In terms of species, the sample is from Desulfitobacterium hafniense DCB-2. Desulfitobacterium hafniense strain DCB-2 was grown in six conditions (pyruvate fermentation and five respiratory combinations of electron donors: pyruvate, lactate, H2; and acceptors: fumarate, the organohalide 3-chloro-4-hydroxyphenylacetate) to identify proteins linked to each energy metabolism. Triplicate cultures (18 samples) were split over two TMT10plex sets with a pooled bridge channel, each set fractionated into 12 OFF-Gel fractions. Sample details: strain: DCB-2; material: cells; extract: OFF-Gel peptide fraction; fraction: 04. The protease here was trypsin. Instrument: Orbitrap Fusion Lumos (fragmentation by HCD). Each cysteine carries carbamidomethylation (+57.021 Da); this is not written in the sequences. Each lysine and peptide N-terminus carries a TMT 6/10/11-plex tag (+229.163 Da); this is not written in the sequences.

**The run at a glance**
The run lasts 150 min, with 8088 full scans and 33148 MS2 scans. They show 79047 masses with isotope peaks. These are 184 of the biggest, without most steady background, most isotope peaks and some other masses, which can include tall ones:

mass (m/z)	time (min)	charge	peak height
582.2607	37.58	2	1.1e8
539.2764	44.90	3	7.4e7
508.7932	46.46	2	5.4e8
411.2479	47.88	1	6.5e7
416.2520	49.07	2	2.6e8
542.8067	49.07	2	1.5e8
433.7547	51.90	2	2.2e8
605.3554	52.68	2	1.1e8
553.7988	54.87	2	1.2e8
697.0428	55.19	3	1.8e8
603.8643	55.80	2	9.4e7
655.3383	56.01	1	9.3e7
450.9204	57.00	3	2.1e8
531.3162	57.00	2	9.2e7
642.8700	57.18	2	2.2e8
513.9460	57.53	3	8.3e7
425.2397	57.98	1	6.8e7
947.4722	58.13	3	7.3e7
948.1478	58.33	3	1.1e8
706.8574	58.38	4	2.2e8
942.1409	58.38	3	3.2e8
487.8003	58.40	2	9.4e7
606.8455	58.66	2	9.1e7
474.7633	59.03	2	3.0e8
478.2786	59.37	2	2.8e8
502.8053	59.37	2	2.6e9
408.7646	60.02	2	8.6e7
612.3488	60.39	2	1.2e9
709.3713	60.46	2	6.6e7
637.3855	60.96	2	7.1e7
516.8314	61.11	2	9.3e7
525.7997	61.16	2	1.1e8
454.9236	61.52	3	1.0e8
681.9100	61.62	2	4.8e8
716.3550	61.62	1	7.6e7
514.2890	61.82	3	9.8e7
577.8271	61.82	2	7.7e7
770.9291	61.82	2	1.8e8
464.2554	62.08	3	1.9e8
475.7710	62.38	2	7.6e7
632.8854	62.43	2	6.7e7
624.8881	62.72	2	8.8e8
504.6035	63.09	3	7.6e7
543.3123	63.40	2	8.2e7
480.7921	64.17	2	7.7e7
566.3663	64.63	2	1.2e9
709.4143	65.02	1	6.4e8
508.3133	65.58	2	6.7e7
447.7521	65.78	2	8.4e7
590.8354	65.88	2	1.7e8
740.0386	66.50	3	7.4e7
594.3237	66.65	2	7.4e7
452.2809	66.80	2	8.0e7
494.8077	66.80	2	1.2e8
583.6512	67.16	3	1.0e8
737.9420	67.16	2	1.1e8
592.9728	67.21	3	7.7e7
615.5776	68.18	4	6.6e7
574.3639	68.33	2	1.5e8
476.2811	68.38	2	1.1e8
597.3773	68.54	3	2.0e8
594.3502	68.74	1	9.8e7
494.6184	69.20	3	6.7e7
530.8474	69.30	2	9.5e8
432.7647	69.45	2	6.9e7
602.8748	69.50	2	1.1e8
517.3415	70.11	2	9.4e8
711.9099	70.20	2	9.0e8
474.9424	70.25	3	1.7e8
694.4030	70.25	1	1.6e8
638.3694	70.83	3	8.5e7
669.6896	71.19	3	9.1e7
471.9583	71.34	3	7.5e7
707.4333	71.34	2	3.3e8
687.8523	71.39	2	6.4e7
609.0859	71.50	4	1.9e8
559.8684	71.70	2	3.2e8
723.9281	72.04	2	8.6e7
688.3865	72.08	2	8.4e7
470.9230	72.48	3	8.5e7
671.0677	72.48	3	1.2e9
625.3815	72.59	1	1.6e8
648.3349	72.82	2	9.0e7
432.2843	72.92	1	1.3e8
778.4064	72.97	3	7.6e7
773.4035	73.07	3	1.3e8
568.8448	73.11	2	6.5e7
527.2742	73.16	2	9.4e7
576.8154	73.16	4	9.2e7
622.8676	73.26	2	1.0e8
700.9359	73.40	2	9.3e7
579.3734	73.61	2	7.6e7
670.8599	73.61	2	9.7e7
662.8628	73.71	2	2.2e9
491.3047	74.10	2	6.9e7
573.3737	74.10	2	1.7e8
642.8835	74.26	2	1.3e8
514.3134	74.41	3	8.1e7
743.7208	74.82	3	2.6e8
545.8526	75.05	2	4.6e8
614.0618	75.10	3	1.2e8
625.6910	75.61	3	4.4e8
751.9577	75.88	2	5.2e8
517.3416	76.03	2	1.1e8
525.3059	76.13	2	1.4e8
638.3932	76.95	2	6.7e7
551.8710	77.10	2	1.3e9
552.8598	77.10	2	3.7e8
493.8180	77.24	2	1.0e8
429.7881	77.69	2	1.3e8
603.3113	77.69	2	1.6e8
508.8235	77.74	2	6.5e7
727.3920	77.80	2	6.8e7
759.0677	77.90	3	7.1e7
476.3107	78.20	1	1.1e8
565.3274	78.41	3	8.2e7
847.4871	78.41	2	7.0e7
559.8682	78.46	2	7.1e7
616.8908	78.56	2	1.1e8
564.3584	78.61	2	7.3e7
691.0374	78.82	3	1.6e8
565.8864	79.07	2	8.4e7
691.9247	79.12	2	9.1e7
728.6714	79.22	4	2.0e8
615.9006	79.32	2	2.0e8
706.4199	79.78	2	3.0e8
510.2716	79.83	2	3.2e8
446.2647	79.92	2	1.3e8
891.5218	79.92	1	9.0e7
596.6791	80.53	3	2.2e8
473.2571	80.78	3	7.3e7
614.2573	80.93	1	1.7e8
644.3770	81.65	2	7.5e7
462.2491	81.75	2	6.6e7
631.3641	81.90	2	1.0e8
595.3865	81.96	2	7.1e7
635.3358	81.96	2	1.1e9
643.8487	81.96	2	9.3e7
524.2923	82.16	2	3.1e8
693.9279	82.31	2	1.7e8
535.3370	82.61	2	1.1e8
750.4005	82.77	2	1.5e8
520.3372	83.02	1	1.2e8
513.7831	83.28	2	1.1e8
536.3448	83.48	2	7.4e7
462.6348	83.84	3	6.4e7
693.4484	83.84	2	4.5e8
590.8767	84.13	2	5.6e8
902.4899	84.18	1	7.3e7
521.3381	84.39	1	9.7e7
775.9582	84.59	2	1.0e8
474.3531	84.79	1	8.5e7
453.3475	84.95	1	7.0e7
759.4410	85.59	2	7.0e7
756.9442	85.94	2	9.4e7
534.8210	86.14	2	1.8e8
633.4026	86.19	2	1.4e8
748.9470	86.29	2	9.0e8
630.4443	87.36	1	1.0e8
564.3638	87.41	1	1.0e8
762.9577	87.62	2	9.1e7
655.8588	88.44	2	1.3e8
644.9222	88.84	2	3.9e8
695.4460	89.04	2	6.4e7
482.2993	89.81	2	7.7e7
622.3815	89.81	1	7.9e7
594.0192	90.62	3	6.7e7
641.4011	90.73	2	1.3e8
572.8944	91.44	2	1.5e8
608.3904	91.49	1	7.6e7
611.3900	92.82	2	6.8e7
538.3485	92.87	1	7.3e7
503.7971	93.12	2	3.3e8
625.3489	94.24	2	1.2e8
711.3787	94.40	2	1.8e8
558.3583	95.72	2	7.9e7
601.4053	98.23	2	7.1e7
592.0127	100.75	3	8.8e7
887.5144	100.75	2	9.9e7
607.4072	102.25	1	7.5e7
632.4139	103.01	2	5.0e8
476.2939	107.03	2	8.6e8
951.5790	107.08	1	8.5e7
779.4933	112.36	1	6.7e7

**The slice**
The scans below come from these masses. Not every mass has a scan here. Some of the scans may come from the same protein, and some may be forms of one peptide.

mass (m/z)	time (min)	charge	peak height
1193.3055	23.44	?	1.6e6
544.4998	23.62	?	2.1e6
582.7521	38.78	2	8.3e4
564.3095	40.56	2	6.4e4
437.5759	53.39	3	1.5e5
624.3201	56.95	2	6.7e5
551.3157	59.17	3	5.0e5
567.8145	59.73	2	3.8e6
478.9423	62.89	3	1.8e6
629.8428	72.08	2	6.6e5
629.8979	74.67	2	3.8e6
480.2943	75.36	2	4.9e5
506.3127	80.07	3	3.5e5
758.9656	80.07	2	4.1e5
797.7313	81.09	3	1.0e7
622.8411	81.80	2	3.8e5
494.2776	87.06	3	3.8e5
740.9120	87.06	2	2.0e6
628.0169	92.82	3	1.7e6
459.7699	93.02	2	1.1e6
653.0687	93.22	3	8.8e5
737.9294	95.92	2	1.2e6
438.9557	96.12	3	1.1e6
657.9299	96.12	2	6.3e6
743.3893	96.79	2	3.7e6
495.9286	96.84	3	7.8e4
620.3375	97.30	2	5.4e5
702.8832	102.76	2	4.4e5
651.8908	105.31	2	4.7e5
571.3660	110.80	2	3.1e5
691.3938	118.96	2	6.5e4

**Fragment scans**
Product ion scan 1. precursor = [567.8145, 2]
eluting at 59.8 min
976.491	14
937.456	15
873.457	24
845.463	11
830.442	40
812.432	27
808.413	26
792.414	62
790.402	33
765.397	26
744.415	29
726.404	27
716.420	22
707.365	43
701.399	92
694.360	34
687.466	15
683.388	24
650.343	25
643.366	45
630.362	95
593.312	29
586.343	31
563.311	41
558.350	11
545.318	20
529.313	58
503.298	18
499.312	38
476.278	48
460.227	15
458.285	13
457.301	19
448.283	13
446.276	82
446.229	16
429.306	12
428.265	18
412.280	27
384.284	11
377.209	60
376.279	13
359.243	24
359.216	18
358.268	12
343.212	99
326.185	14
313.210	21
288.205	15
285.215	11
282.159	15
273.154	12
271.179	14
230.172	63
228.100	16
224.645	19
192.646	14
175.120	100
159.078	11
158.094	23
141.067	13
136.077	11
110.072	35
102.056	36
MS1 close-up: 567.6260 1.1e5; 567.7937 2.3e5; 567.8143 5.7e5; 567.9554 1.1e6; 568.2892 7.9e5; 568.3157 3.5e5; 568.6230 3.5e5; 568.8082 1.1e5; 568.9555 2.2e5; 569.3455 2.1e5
Peptide candidates: no confident match
Some peaks fit a peptide that may have been co-isolated: M(+15.99)VSSGTEATM(+15.99)SALR, 3+, precursor 567.96. Ions: 175.120 is y1+; 288.205 is y2+; 359.243 is y3+; 446.276 is y4+; 593.312 is y5+; 650.343 is b4+; 694.360 is y6+; 765.397 is y7+; 808.413 is b6+; 937.456 is b7+

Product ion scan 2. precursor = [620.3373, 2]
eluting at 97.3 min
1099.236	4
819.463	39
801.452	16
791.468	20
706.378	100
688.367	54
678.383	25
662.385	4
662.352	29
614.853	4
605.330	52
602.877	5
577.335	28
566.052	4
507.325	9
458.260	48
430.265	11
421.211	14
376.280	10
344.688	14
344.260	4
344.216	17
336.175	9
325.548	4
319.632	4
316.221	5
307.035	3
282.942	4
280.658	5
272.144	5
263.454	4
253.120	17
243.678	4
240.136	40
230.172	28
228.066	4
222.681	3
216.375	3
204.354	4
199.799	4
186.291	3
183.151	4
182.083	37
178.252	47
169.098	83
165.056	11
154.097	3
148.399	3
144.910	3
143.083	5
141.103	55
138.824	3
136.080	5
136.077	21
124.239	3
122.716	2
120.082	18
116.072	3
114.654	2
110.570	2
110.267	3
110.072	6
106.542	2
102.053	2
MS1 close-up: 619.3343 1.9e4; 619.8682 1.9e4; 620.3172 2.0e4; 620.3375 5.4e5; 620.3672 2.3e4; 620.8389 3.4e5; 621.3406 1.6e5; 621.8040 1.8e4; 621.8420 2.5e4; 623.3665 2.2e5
Peptide candidates: {"NNFTIPAAY": "99%"}
From: Propeptide PepSY amd peptidase M4 (Dhaf_1316, B8G254)
Ions assigned: 706.378 is b4+; 169.098 is int. PA; 141.103 is int. PA-CO; 688.367 is b4-H2O+; 605.330 is b3+; 458.260 is b2+; 240.136 is int. PAA; 819.463 is b5+; 182.083 is y1+; 230.172 is cleaved tag; 577.335 is a3+; 678.383 is a4+; 136.077 is immonium Y; 791.468 is a5+; 120.082 is immonium F; 253.120 is y2+; 344.216 is b1+; 801.452 is b5-H2O+; 421.211 is y4+; 430.265 is a2+; 316.221 is a1+; 143.083 is int. AA

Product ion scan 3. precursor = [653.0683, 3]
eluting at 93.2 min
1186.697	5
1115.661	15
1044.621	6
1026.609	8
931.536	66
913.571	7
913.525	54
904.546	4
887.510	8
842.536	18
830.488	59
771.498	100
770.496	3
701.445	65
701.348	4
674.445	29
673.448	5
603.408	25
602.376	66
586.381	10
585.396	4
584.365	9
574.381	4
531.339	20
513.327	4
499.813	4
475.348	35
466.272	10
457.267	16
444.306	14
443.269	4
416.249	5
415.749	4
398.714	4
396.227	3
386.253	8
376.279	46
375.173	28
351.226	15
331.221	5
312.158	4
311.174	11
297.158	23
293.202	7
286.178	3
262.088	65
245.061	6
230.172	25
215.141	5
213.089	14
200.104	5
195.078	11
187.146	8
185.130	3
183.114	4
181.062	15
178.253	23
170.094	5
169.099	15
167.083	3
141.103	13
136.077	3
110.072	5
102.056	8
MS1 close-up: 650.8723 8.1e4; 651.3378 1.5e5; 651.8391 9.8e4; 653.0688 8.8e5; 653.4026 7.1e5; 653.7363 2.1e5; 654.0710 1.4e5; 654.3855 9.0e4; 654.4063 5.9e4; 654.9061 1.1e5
Peptide candidates: {"TISAVETIAAPAQVK": "99%"}
From: Propeptide PepSY amd peptidase M4 (Dhaf_1316, B8G254)
Ions assigned: 771.498 is y5+; 602.376 is b4+; 931.536 is b7+; 701.445 is b5+; 830.488 is b6+; 913.525 is b7-H2O+; 376.279 is y1+; 475.348 is y2+; 674.445 is y4+; 603.408 is y3+; 230.172 is cleaved tag; 297.158 is int. PAQ; 531.339 is b3+; 842.536 is y6+; 169.099 is int. AP; 1115.661 is b9+; 444.306 is b2+; 141.103 is int. AP-CO; 311.174 is int. AAPA; 586.381 is y3-NH3+; 584.365 is b4-H2O+; 386.253 is y5++; 1026.609 is b8-H2O+; 187.146 is int. TI-CO; 102.056 is immonium E; 913.571 is y7+; 1044.621 is b8+; 331.221 is b1+; 673.448 is a5+; 1186.697 is b10+; 215.141 is int. TI; 200.104 is int. AQ; 585.396 is y3-H2O+; 574.381 is a4+; 513.327 is b3-H2O+; 286.178 is int. TIA; 185.130 is int. IA; 396.227 is int. PAQV

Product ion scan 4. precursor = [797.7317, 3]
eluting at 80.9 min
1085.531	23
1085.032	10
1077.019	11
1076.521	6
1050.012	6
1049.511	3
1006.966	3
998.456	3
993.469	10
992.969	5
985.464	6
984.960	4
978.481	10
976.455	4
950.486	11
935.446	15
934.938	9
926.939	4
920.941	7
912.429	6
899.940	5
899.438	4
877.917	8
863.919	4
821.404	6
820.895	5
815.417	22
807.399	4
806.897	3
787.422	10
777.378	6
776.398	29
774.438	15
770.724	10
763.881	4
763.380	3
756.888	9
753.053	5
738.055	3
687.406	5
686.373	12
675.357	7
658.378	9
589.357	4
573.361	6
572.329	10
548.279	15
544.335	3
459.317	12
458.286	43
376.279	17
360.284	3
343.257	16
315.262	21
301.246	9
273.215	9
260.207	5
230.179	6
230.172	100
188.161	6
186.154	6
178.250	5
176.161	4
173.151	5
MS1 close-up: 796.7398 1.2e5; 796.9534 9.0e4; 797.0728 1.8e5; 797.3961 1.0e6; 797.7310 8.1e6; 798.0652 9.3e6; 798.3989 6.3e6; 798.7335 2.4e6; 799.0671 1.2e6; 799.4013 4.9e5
Peptide candidates: none found

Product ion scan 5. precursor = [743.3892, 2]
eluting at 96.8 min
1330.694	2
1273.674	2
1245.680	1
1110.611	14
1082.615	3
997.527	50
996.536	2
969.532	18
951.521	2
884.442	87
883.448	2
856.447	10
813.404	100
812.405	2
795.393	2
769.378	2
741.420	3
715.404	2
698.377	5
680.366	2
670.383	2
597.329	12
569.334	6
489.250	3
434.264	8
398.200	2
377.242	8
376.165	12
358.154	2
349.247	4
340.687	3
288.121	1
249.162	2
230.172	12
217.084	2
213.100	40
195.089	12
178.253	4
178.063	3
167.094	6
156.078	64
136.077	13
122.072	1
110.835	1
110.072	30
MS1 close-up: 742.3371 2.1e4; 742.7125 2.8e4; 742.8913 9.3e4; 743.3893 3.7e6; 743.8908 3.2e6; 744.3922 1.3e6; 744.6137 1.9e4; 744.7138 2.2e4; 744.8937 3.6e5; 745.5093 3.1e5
Peptide candidates: {"FGYTDAIIYGH": "99%"}
From: D-lactate dehydrogenase (cytochrome) (Dhaf_3228, B8G1J4)
Ions assigned: 813.404 is b5+; 884.442 is b6+; 156.078 is y1+; 997.527 is b7+; 213.100 is y2+; 110.072 is immonium H; 969.532 is a7+; 1110.611 is b8+; 136.077 is immonium Y; 230.172 is cleaved tag; 376.165 is y3+; 195.089 is y2-H2O+; 597.329 is b3+; 856.447 is a6+; 434.264 is b2+; 377.242 is b1+; 569.334 is a3+; 698.377 is b4+; 349.247 is a1+; 1082.615 is a8+; 489.250 is y4+; 1273.674 is b9+; 358.154 is y3-H2O+; 795.393 is b5-H2O+; 680.366 is b4-H2O+; 1330.694 is b10+; 670.383 is a4+; 217.084 is int. TD; 1245.680 is a9+; 288.121 is int. TDA

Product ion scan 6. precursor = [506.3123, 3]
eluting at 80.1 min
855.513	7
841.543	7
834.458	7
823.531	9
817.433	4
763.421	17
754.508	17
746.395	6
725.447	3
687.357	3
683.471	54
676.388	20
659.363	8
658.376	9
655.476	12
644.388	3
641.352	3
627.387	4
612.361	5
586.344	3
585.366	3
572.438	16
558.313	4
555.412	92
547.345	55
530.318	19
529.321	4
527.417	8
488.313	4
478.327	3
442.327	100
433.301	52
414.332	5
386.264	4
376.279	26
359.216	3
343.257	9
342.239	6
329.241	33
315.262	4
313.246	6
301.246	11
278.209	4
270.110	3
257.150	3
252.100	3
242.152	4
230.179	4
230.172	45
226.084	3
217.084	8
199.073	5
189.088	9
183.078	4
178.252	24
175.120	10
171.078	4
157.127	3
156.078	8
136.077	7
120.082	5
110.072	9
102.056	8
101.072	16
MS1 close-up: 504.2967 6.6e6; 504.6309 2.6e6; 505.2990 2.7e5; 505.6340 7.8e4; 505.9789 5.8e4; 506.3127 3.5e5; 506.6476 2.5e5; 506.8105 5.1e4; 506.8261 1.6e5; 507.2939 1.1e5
Peptide candidates: {"VLLQASENGK": "99%"}
From: D-lactate dehydrogenase (cytochrome) (Dhaf_3228, B8G1J4)
Ions assigned: 442.327 is b2+; 555.412 is b3+; 547.345 is y3+; 683.471 is b4+; 433.301 is y2+; 230.172 is cleaved tag; 329.241 is b1+; 376.279 is y1+; 676.388 is y4+; 530.318 is y3-NH3+; 754.508 is b5+; 763.421 is y5+; 101.072 is immonium Q; 655.476 is a4+; 301.246 is a1+; 189.088 is int. SE-CO; 823.531 is b6-H2O+; 658.376 is y4-H2O+; 102.056 is immonium E; 527.417 is a3+; 217.084 is int. SE; 659.363 is y4-NH3+; 834.458 is y6+; 841.543 is b6+; 746.395 is y5-NH3+; 199.073 is int. SE-H2O; 414.332 is a2+; 242.152 is int. LQ; 817.433 is y6-NH3+

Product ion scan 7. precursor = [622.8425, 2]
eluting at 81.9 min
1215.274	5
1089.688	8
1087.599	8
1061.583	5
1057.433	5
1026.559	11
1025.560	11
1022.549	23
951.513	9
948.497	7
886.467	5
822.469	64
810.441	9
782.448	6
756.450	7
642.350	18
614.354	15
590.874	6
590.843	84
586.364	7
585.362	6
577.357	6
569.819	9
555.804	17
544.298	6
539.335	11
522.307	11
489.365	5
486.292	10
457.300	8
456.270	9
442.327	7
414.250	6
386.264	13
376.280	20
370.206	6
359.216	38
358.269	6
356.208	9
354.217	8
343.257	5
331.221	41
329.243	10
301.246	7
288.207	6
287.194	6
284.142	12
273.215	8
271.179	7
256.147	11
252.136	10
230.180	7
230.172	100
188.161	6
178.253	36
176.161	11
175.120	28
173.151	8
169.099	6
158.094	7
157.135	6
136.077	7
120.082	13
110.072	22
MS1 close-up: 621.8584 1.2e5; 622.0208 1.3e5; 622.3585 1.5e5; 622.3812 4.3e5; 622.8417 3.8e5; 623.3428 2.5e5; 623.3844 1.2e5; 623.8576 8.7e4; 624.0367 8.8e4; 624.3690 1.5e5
Peptide candidates: {"EPWPAM(+15.99)LR": "99%"}
From: Acetyl-coenzyme A synthetase (acsA, B8FTY5)
Ions assigned: 230.172 is cleaved tag; 590.843 is prec-CH4SO++; 822.469 is y7-CH4SO+; 331.221 is a1+; 359.216 is b1+; 175.120 is y1+; 642.350 is b3+; 614.354 is a3+; 539.335 is y5-CH4SO+; 810.441 is b5+; 456.270 is b2+; 271.179 is y2-NH3+; 158.094 is y1-NH3+; 782.448 is a5+; 288.207 is y2+; 886.467 is y7+

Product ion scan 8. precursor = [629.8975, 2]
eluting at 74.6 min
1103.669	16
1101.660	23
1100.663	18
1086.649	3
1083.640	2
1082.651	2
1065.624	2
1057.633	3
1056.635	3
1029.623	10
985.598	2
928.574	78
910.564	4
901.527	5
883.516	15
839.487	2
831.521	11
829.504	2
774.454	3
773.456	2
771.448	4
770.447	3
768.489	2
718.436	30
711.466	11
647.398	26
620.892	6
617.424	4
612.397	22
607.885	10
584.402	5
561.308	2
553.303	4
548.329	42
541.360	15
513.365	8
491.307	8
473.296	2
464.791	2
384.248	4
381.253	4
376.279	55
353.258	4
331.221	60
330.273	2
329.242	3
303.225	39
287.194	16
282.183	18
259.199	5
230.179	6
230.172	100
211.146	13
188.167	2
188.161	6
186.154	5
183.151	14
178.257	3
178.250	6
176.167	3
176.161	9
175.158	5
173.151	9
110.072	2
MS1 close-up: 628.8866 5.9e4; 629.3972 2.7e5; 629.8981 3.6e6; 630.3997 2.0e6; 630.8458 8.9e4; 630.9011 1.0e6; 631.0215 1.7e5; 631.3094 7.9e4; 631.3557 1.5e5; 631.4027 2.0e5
Peptide candidates: {"TPLAVGDK": "99%"}
From: Cell shape-determining protein MreB (mreB, B8FVF4)
Ions assigned: 230.172 is cleaved tag; 928.574 is y7+; 331.221 is b1+; 376.279 is y1+; 548.329 is y3+; 303.225 is a1+; 718.436 is y5+; 647.398 is y4+; 612.397 is b4+; 282.183 is int. PLA; 541.360 is b3+; 883.516 is b7+; 183.151 is int. PL-CO; 211.146 is int. PL; 711.466 is b5+; 831.521 is y6+; 491.307 is y2+; 513.365 is a3+; 620.892 is prec-H2O++; 584.402 is a4+; 553.303 is int. PLAVGD; 381.253 is int. PLAV; 910.564 is y7-H2O+; 768.489 is b6+; 464.791 is y7++; 473.296 is y2-H2O+

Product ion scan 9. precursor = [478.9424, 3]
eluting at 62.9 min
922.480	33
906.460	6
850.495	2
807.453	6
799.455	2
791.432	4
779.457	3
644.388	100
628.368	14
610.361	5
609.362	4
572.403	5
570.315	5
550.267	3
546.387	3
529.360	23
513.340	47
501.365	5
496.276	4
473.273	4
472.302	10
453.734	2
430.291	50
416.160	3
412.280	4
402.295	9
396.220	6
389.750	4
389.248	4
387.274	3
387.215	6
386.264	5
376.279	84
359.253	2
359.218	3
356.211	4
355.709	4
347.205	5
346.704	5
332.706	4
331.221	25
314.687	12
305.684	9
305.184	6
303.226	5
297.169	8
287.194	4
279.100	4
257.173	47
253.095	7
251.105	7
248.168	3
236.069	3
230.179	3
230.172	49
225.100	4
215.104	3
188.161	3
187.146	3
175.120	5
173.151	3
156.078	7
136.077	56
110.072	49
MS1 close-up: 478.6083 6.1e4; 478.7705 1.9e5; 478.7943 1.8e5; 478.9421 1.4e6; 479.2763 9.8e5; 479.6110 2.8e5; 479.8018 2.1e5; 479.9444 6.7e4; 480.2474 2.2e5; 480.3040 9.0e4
Peptide candidates: {"TVVDYDHK": "99%"}
From: D-lactate dehydrogenase (cytochrome) (Dhaf_3228, B8G1J4)
Ions assigned: 644.388 is b4+; 376.279 is y1+; 136.077 is immonium Y; 430.291 is b2+; 110.072 is immonium H; 230.172 is cleaved tag; 513.340 is y2+; 257.173 is y2++; 922.480 is b6+; 331.221 is b1+; 529.360 is b3+; 628.368 is y3+; 314.687 is y3++; 402.295 is a2+; 305.684 is y3-H2O++; 253.095 is int. DH; 251.105 is int. DY-CO; 387.215 is y4-H2O++; 807.453 is b5+; 906.460 is y5+; 396.220 is y4++; 303.226 is a1+; 501.365 is a3+; 610.361 is y3-H2O+; 791.432 is y4+; 412.280 is b2-H2O+; 225.100 is int. DH-CO; 279.100 is int. DY; 779.457 is a5+; 416.160 is int. YDH; 215.104 is int. VD; 453.734 is y5++; 359.253 is y1-NH3+

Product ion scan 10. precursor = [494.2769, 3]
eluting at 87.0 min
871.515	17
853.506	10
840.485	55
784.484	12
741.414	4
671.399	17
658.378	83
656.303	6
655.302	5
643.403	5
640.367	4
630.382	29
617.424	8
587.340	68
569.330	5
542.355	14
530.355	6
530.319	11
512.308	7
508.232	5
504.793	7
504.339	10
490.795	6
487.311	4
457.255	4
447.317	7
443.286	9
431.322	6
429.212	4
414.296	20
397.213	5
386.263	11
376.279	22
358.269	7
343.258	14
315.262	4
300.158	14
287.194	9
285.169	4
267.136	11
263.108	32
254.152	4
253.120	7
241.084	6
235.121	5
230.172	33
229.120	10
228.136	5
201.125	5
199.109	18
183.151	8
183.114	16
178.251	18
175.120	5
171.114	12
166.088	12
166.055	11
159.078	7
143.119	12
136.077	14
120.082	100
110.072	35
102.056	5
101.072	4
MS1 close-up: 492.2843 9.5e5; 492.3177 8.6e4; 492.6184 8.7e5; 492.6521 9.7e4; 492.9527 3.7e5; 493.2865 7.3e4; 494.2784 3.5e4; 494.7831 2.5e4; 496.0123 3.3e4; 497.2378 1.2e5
Peptide candidates: {"LAQELSHPIPM(+15.99)": "98%"}
From: GTPase HflX (hflX, B8FWD8)
Ions assigned: 110.072 is immonium H; 230.172 is cleaved tag; 263.108 is y2+; 414.296 is b2+; 199.109 is y2-CH4SO+; 671.399 is b4+; 871.515 is b6+; 343.258 is b1+; 542.355 is b3+; 784.484 is b5+; 166.055 is y1+; 853.506 is b6-H2O+; 504.793 is b7++; 102.056 is immonium E; 643.403 is a4+; 101.072 is immonium Q; 315.262 is a1+

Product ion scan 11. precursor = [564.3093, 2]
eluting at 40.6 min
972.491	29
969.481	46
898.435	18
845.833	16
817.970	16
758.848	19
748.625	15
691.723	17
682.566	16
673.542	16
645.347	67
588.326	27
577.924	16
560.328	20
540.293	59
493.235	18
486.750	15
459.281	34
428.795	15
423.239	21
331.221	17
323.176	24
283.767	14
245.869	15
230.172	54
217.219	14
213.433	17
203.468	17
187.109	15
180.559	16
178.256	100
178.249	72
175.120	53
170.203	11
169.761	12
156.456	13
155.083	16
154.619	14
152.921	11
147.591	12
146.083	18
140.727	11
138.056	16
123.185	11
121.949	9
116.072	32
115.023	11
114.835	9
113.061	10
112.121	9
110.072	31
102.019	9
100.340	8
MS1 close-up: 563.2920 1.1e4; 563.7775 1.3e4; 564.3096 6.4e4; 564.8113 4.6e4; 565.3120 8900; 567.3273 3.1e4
Peptide candidates: {"TQEGPPNR": "90%"}
From: histidine kinase (Dhaf_1006, B8FYH9)
Ions assigned: 645.347 is b4+; 540.293 is y5+; 230.172 is cleaved tag; 175.120 is y1+; 459.281 is b2+; 588.326 is b3+; 560.328 is a3+; 331.221 is b1+

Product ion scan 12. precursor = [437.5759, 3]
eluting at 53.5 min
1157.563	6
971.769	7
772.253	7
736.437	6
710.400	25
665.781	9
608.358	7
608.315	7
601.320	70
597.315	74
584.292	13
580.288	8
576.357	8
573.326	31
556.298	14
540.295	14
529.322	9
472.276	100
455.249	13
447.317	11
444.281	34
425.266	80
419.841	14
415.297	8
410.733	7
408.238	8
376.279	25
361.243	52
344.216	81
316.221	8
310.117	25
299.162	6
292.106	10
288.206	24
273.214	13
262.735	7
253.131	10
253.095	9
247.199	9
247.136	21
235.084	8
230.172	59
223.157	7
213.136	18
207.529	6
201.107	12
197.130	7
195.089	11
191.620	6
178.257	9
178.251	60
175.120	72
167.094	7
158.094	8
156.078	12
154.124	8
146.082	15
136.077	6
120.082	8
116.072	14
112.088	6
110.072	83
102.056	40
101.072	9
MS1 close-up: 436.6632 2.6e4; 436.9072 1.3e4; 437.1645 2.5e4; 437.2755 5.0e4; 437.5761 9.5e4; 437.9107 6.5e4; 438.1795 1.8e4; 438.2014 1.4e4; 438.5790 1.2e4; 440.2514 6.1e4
Peptide candidates: {"NQELGDHLR": "99%"}
From: Methyl-accepting chemotaxis sensory transducer with Cache sensor (Dhaf_3478, B8FQ35)
Ions assigned: 472.276 is b2+; 110.072 is immonium H; 344.216 is b1+; 425.266 is y3+; 597.315 is y5+; 175.120 is y1+; 601.320 is b3+; 230.172 is cleaved tag; 102.056 is immonium E; 444.281 is a2+; 573.326 is a3+; 710.400 is y6+; 310.117 is int. GDH; 288.206 is y2+; 213.136 is y3++; 540.295 is y4+; 455.249 is b2-NH3+; 584.292 is b3-NH3+; 101.072 is immonium Q; 253.095 is int. DH; 408.238 is y3-NH3+; 580.288 is y5-NH3+; 158.094 is y1-NH3+; 316.221 is a1+; 299.162 is y5++; 112.088 is immonium R-NH3

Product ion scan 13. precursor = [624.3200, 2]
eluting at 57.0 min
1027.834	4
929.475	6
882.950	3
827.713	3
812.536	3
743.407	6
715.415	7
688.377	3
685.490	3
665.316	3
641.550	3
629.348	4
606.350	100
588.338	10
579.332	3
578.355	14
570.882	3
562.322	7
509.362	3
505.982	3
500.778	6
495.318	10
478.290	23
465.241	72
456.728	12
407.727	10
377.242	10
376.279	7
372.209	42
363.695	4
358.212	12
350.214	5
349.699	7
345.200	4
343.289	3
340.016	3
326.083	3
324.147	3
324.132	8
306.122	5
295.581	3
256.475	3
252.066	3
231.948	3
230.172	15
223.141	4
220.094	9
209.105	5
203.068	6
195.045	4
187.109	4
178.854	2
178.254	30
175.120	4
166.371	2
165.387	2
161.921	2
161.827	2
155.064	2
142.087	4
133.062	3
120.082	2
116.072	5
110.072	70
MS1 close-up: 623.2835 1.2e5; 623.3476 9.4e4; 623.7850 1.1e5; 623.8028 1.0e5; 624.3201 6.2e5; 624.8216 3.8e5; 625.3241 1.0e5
Peptide candidates: {"FTQHADVSN": "99%"}
From: Hydantoinase/oxoprolinase (Dhaf_2734, B8FWE8)
Ions assigned: 606.350 is b3+; 465.241 is b6++; 110.072 is immonium H; 372.209 is b4++; 478.290 is b2+; 230.172 is cleaved tag; 578.355 is a3+; 456.728 is b6-NH3++; 377.242 is b1+; 588.338 is b3-H2O+; 407.727 is b5++; 220.094 is y2+; 324.132 is int. HAD; 715.415 is a4+; 743.407 is b4+; 203.068 is y2-NH3+; 929.475 is b6+; 209.105 is int. HA; 363.695 is b4-NH3++; 187.109 is int. VS; 133.062 is y1+; 120.082 is immonium F

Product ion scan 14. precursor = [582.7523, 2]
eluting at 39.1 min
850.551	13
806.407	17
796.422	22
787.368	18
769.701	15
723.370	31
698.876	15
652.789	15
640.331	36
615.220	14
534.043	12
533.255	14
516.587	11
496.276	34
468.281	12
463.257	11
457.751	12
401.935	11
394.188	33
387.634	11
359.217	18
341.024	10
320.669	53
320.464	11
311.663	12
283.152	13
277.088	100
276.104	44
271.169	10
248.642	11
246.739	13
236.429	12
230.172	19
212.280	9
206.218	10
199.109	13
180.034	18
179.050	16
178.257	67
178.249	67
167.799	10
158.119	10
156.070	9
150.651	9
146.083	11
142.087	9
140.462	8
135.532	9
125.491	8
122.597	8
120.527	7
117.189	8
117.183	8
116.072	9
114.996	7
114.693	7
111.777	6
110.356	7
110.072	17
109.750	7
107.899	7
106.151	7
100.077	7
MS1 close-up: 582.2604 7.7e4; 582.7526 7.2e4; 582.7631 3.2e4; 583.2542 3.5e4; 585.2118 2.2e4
Peptide candidates: no confident match

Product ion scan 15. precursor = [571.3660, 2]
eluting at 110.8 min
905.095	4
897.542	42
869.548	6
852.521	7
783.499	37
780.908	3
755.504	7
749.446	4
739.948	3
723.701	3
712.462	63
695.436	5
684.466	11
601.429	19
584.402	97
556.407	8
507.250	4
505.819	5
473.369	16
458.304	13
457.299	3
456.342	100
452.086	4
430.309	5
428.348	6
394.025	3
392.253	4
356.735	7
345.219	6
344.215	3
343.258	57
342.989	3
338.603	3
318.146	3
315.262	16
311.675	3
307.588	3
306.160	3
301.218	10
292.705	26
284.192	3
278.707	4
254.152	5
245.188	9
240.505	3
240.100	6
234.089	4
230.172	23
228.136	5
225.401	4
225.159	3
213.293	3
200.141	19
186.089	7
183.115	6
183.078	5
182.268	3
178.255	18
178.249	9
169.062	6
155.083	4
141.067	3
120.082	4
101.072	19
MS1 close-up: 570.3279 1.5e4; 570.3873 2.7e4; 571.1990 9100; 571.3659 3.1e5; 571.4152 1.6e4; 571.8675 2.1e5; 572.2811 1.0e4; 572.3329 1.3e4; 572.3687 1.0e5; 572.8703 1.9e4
Peptide candidates: {"LLQQANLL": "98%"}
From: RsbT co-antagonist protein RsbRD N-terminal domain-containing protein (Dhaf_0255, B8G0Q4)
Ions assigned: 456.342 is b2+; 584.402 is b3+; 712.462 is b4+; 343.258 is b1+; 897.542 is b6+; 783.499 is b5+; 230.172 is cleaved tag; 101.072 is immonium Q; 200.141 is int. NL-CO; 315.262 is a1+; 684.466 is a4+; 245.188 is y2+; 556.407 is a3+; 755.504 is a5+; 186.089 is int. AN; 869.548 is a6+; 428.348 is a2+; 695.436 is b4-NH3+; 228.136 is int. NL

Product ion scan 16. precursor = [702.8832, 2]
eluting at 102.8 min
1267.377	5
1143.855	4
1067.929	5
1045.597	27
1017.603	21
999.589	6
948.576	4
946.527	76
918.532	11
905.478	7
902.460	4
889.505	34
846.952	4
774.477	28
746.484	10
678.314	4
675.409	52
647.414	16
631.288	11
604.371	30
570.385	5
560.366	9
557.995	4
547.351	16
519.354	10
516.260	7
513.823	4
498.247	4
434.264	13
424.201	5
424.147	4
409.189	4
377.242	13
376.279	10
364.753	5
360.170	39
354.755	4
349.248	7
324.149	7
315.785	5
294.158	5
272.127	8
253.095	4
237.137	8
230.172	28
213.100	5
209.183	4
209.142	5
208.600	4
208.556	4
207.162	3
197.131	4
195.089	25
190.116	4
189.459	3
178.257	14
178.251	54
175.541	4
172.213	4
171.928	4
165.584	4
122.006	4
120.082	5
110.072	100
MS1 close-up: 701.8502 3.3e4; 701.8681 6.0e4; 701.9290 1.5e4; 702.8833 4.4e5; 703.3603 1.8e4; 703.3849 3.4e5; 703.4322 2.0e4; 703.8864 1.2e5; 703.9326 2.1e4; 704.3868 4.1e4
Peptide candidates: {"FGLGAVDGVHGF": "99%"}
From: D-lactate dehydrogenase (cytochrome) (Dhaf_3228, B8G1J4)
Ions assigned: 110.072 is immonium H; 946.527 is b8+; 675.409 is b5+; 360.170 is y3+; 889.505 is b7+; 604.371 is b4+; 774.477 is b6+; 230.172 is cleaved tag; 1045.597 is b9+; 195.089 is int. HG; 1017.603 is a9+; 647.414 is a5+; 547.351 is b3+; 434.264 is b2+; 377.242 is b1+; 631.288 is y6+; 918.532 is a8+; 746.484 is a6+; 519.354 is a3+; 237.137 is int. VH; 272.127 is int. VDG; 349.248 is a1+; 516.260 is y5+; 120.082 is immonium F; 294.158 is int. GVH; 209.142 is int. VH-CO; 409.189 is int. DGVH

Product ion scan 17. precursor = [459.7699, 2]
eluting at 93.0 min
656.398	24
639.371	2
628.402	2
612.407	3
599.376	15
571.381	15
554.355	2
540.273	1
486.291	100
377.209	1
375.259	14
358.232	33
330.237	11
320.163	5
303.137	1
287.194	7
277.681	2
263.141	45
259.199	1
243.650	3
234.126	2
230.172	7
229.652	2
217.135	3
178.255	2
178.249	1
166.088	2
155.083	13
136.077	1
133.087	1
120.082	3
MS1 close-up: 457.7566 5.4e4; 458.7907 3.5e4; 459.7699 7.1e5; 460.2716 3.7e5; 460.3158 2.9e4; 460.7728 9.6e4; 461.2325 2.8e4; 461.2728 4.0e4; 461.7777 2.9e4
Peptide candidates: {"GAQIGPF": "99%"}
From: Hydantoinase/oxoprolinase (Dhaf_2734, B8FWE8)
Ions assigned: 486.291 is b3+; 263.141 is y2+; 358.232 is b2+; 656.398 is b5+; 599.376 is b4+; 571.381 is a4+; 155.083 is int. GP; 330.237 is a2+; 230.172 is cleaved tag; 287.194 is b1+; 320.163 is y3+; 120.082 is immonium F; 639.371 is b5-NH3+; 166.088 is y1+; 628.402 is a5+; 259.199 is a1+

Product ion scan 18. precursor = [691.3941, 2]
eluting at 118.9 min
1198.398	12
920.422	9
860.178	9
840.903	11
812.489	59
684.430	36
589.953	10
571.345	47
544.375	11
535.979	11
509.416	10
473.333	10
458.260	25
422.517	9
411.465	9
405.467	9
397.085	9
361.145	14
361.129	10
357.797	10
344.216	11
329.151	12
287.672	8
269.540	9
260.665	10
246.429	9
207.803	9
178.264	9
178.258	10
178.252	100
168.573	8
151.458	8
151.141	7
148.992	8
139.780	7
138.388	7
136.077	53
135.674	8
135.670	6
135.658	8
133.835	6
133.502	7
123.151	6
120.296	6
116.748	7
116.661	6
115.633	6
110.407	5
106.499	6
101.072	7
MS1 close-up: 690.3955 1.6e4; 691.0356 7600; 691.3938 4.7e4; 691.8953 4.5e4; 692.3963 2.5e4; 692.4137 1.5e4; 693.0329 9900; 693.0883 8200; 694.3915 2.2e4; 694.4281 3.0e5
Peptide candidates: {"NNLLQLQYF": "99%"}
From: Propeptide PepSY amd peptidase M4 (Dhaf_1316, B8G254)
Ions assigned: 812.489 is b5+; 136.077 is immonium Y; 571.345 is b3+; 684.430 is b4+; 458.260 is b2+; 329.151 is y2+; 344.216 is b1+; 101.072 is immonium Q

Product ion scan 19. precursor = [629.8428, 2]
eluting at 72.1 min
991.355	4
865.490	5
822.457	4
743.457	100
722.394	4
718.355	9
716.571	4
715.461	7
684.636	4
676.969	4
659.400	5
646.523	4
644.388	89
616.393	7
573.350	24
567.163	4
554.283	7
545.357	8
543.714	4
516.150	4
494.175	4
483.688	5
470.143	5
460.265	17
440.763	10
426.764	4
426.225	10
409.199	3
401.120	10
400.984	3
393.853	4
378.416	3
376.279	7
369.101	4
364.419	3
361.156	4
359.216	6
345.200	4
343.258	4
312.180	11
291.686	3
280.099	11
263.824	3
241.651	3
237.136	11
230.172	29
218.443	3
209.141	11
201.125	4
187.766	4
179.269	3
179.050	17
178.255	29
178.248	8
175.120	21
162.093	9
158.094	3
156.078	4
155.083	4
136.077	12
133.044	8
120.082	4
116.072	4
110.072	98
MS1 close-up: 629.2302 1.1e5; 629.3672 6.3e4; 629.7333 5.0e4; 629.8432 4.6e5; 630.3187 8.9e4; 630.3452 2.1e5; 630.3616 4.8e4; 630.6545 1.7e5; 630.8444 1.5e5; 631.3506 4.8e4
Peptide candidates: {"ETIAVHVTC": "99%"}
From: D-lactate dehydrogenase (cytochrome) (Dhaf_3228, B8G1J4)
Ions assigned: 743.457 is b5+; 110.072 is immonium H; 644.388 is b4+; 230.172 is cleaved tag; 573.350 is b3+; 460.265 is b2+; 179.050 is y1+; 280.099 is y2+; 209.141 is int. VH-CO; 237.136 is int. VH; 440.763 is b6++; 133.044 is immonium C(cam); 545.357 is a3+; 616.393 is a4+; 715.461 is a5+; 359.216 is b1+; 361.156 is y3-H2O+; 201.125 is int. VT

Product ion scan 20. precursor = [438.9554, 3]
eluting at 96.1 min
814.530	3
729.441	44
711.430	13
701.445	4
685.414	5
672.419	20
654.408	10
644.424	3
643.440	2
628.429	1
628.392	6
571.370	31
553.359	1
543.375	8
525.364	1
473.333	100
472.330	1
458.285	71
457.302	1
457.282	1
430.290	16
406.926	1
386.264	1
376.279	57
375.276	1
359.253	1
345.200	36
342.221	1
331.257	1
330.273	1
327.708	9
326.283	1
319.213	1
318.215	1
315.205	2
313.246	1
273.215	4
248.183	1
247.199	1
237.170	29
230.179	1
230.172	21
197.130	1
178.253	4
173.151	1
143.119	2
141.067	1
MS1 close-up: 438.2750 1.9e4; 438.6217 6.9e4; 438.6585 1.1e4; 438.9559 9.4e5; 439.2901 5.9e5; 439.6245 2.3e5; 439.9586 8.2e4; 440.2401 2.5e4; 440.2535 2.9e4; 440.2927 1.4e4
Peptide candidates: {"DLLTGLPK": "99%"}
From: Cell shape-determining protein MreB (mreB, B8FVF4)
Ions assigned: 473.333 is y2+; 458.285 is b2+; 376.279 is y1+; 729.441 is b5+; 345.200 is b1+; 571.370 is b3+; 237.170 is y2++; 230.172 is cleaved tag; 672.419 is b4+; 430.290 is a2+; 711.430 is b5-H2O+; 654.408 is b4-H2O+; 543.375 is a3+; 701.445 is a5+; 644.424 is a4+; 643.440 is y4+; 553.359 is b3-H2O+; 359.253 is y1-NH3+

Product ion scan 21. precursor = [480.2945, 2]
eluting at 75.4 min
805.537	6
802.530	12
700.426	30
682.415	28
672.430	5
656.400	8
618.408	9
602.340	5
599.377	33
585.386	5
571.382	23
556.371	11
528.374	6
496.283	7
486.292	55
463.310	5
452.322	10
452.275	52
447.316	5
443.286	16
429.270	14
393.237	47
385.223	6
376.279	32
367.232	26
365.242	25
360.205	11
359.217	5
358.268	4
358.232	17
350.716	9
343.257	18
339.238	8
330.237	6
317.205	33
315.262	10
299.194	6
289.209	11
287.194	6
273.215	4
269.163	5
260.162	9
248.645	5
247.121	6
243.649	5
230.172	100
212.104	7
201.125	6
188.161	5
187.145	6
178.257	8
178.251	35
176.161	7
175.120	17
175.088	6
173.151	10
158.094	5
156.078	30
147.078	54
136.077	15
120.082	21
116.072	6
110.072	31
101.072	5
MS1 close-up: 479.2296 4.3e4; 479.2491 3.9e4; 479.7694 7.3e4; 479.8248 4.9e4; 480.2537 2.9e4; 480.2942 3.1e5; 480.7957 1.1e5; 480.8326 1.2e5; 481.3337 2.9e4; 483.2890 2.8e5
Peptide candidates: {"QAGITLQ": "98%"}
From: YcfA family protein (Dhaf_1451, B8FNX9)
Ions assigned: 230.172 is cleaved tag; 486.292 is b3+; 147.078 is y1+; 599.377 is b4+; 700.426 is b5+; 682.415 is b5-H2O+; 571.382 is a4+; 358.232 is b1+; 429.270 is b2+; 260.162 is y2+; 330.237 is a1+; 672.430 is a5+; 101.072 is immonium Q

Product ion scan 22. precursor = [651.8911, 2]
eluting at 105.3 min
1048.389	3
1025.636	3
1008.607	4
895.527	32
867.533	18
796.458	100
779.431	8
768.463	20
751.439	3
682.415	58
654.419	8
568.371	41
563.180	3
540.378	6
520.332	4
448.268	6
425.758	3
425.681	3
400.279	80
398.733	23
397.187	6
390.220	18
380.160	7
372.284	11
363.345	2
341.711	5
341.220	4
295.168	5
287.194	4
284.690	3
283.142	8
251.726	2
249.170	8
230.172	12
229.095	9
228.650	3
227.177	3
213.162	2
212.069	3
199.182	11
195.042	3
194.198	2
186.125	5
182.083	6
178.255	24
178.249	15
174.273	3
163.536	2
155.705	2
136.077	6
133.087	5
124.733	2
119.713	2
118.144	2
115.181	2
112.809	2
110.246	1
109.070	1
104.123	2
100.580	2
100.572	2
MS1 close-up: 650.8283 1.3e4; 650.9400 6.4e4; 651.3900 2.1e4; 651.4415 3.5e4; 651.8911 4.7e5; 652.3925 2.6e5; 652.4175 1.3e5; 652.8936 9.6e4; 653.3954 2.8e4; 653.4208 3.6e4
Peptide candidates: {"GLPANNVILY": "99%"}
From: AAA+ ATPase domain-containing protein (Dhaf_3284, B8G2F2)
Ions assigned: 796.458 is b6+; 400.279 is b2+; 682.415 is b5+; 568.371 is b4+; 895.527 is b7+; 768.463 is a6+; 867.533 is a7+; 230.172 is cleaved tag; 372.284 is a2+; 199.182 is int. IL-CO; 229.095 is int. NN; 654.419 is a5+; 779.431 is b6-NH3+; 283.142 is int. PAN; 136.077 is immonium Y; 397.187 is int. PANN; 540.378 is a4+; 182.083 is y1+; 295.168 is y2+; 1008.607 is b8+; 287.194 is b1+; 227.177 is int. IL; 213.162 is int. VI

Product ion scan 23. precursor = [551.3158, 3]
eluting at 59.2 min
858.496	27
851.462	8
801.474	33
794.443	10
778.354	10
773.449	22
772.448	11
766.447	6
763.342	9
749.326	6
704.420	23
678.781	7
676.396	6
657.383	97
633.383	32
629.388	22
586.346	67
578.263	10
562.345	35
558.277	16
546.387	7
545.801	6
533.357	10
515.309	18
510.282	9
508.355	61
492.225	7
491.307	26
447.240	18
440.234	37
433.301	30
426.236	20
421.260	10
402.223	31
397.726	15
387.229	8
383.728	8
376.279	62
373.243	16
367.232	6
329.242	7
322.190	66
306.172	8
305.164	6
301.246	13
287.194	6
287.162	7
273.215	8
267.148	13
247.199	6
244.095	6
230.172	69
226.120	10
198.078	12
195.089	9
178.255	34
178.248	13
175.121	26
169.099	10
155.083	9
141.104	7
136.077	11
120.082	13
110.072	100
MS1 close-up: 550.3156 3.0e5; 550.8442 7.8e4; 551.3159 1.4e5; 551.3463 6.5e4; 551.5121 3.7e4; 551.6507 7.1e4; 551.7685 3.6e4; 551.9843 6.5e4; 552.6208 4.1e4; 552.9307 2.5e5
Peptide candidates: {"GDIAAHGPAAADK": "99%"}
From: Cysteine-rich domain-containing protein (Dhaf_3863, B8FS91)
Ions assigned: 110.072 is immonium H; 657.383 is b5+; 230.172 is cleaved tag; 586.346 is b4+; 376.279 is y1+; 562.345 is y3+; 801.474 is y6+; 633.383 is y4+; 402.223 is b2+; 858.496 is y7+; 491.307 is y2+; 704.420 is y5+; 629.388 is a5+; 426.236 is b7++; 515.309 is b3+; 397.726 is b6++; 226.120 is int. GPA; 169.099 is int. PA; 794.443 is b6+; 510.282 is b9++; 155.083 is int. GP; 195.089 is int. HG; 851.462 is b7+; 141.104 is int. PA-CO; 545.801 is b10++; 287.194 is b1+; 766.447 is a6+

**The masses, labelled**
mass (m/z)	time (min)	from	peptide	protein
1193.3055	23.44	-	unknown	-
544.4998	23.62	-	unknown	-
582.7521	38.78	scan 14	unknown	-
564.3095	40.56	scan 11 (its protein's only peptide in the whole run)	TQEGPPNR	histidine kinase (B8FYH9) (rests on one peptide)
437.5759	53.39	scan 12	NQELGDHLR	Methyl-accepting chemotaxis sensory transducer with Cache sensor (B8FQ35)
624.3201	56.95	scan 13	FTQHADVSN	Hydantoinase/oxoprolinase (B8FWE8)
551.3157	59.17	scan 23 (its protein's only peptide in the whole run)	GDIAAHGPAAADK	Cysteine-rich domain-containing protein (B8FS91) (rests on one peptide)
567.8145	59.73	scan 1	unknown	-
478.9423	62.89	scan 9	TVVDYDHK	D-lactate dehydrogenase (cytochrome) (B8G1J4)
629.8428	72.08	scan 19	ETIAVHVTC	D-lactate dehydrogenase (cytochrome) (B8G1J4)
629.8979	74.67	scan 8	TPLAVGDK	mreB
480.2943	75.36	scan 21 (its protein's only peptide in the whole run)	QAGITLQ	YcfA family protein (B8FNX9) (rests on one peptide)
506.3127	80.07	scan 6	VLLQASENGK	D-lactate dehydrogenase (cytochrome) (B8G1J4)
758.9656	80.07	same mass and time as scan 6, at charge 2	VLLQASENGK	D-lactate dehydrogenase (cytochrome) (B8G1J4)
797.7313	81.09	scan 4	unknown	-
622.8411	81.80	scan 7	EPWPAM(+15.99)LR	acsA
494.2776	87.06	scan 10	LAQELSHPIPM(+15.99)	hflX
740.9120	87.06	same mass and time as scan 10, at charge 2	LAQELSHPIPM(+15.99)	hflX
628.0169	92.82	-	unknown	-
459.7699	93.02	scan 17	GAQIGPF	Hydantoinase/oxoprolinase (B8FWE8)
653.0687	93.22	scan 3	TISAVETIAAPAQVK	Propeptide PepSY amd peptidase M4 (B8G254)
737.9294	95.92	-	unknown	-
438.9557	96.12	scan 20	DLLTGLPK	mreB
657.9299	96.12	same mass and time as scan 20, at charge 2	DLLTGLPK	mreB
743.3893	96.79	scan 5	FGYTDAIIYGH	D-lactate dehydrogenase (cytochrome) (B8G1J4)
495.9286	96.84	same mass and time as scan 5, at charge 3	FGYTDAIIYGH	D-lactate dehydrogenase (cytochrome) (B8G1J4)
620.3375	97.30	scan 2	NNFTIPAAY	Propeptide PepSY amd peptidase M4 (B8G254)
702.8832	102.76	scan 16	FGLGAVDGVHGF	D-lactate dehydrogenase (cytochrome) (B8G1J4)
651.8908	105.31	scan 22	GLPANNVILY	AAA+ ATPase domain-containing protein (B8G2F2)
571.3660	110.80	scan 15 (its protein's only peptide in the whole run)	LLQQANLL	RsbT co-antagonist protein RsbRD N-terminal domain-containing protein (B8G0Q4) (rests on one peptide)
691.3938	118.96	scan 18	NNLLQLQYF	Propeptide PepSY amd peptidase M4 (B8G254)

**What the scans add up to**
- Scans 2, 3 and 18: 3 peptides of Propeptide PepSY amd peptidase M4 (Dhaf_1316, B8G254). These scans cover residues 37-51, 63-71 and 236-244 of its 742 residues.
- Scans 5, 6, 9, 16 and 19: 5 peptides of D-lactate dehydrogenase (cytochrome) (Dhaf_3228, B8G1J4). These scans cover residues 295-302, 452-462, 682-693, 818-827 and 873-881 of its 978 residues.
- Scans 8 and 20: 2 peptides of Cell shape-determining protein MreB (mreB, B8FVF4). These scans cover residues 41-48 and 230-237 of its 338 residues.
- Scans 13 and 17: 2 peptides of Hydantoinase/oxoprolinase (Dhaf_2734, B8FWE8). These scans cover residues 281-287 and 445-453 of its 559 residues.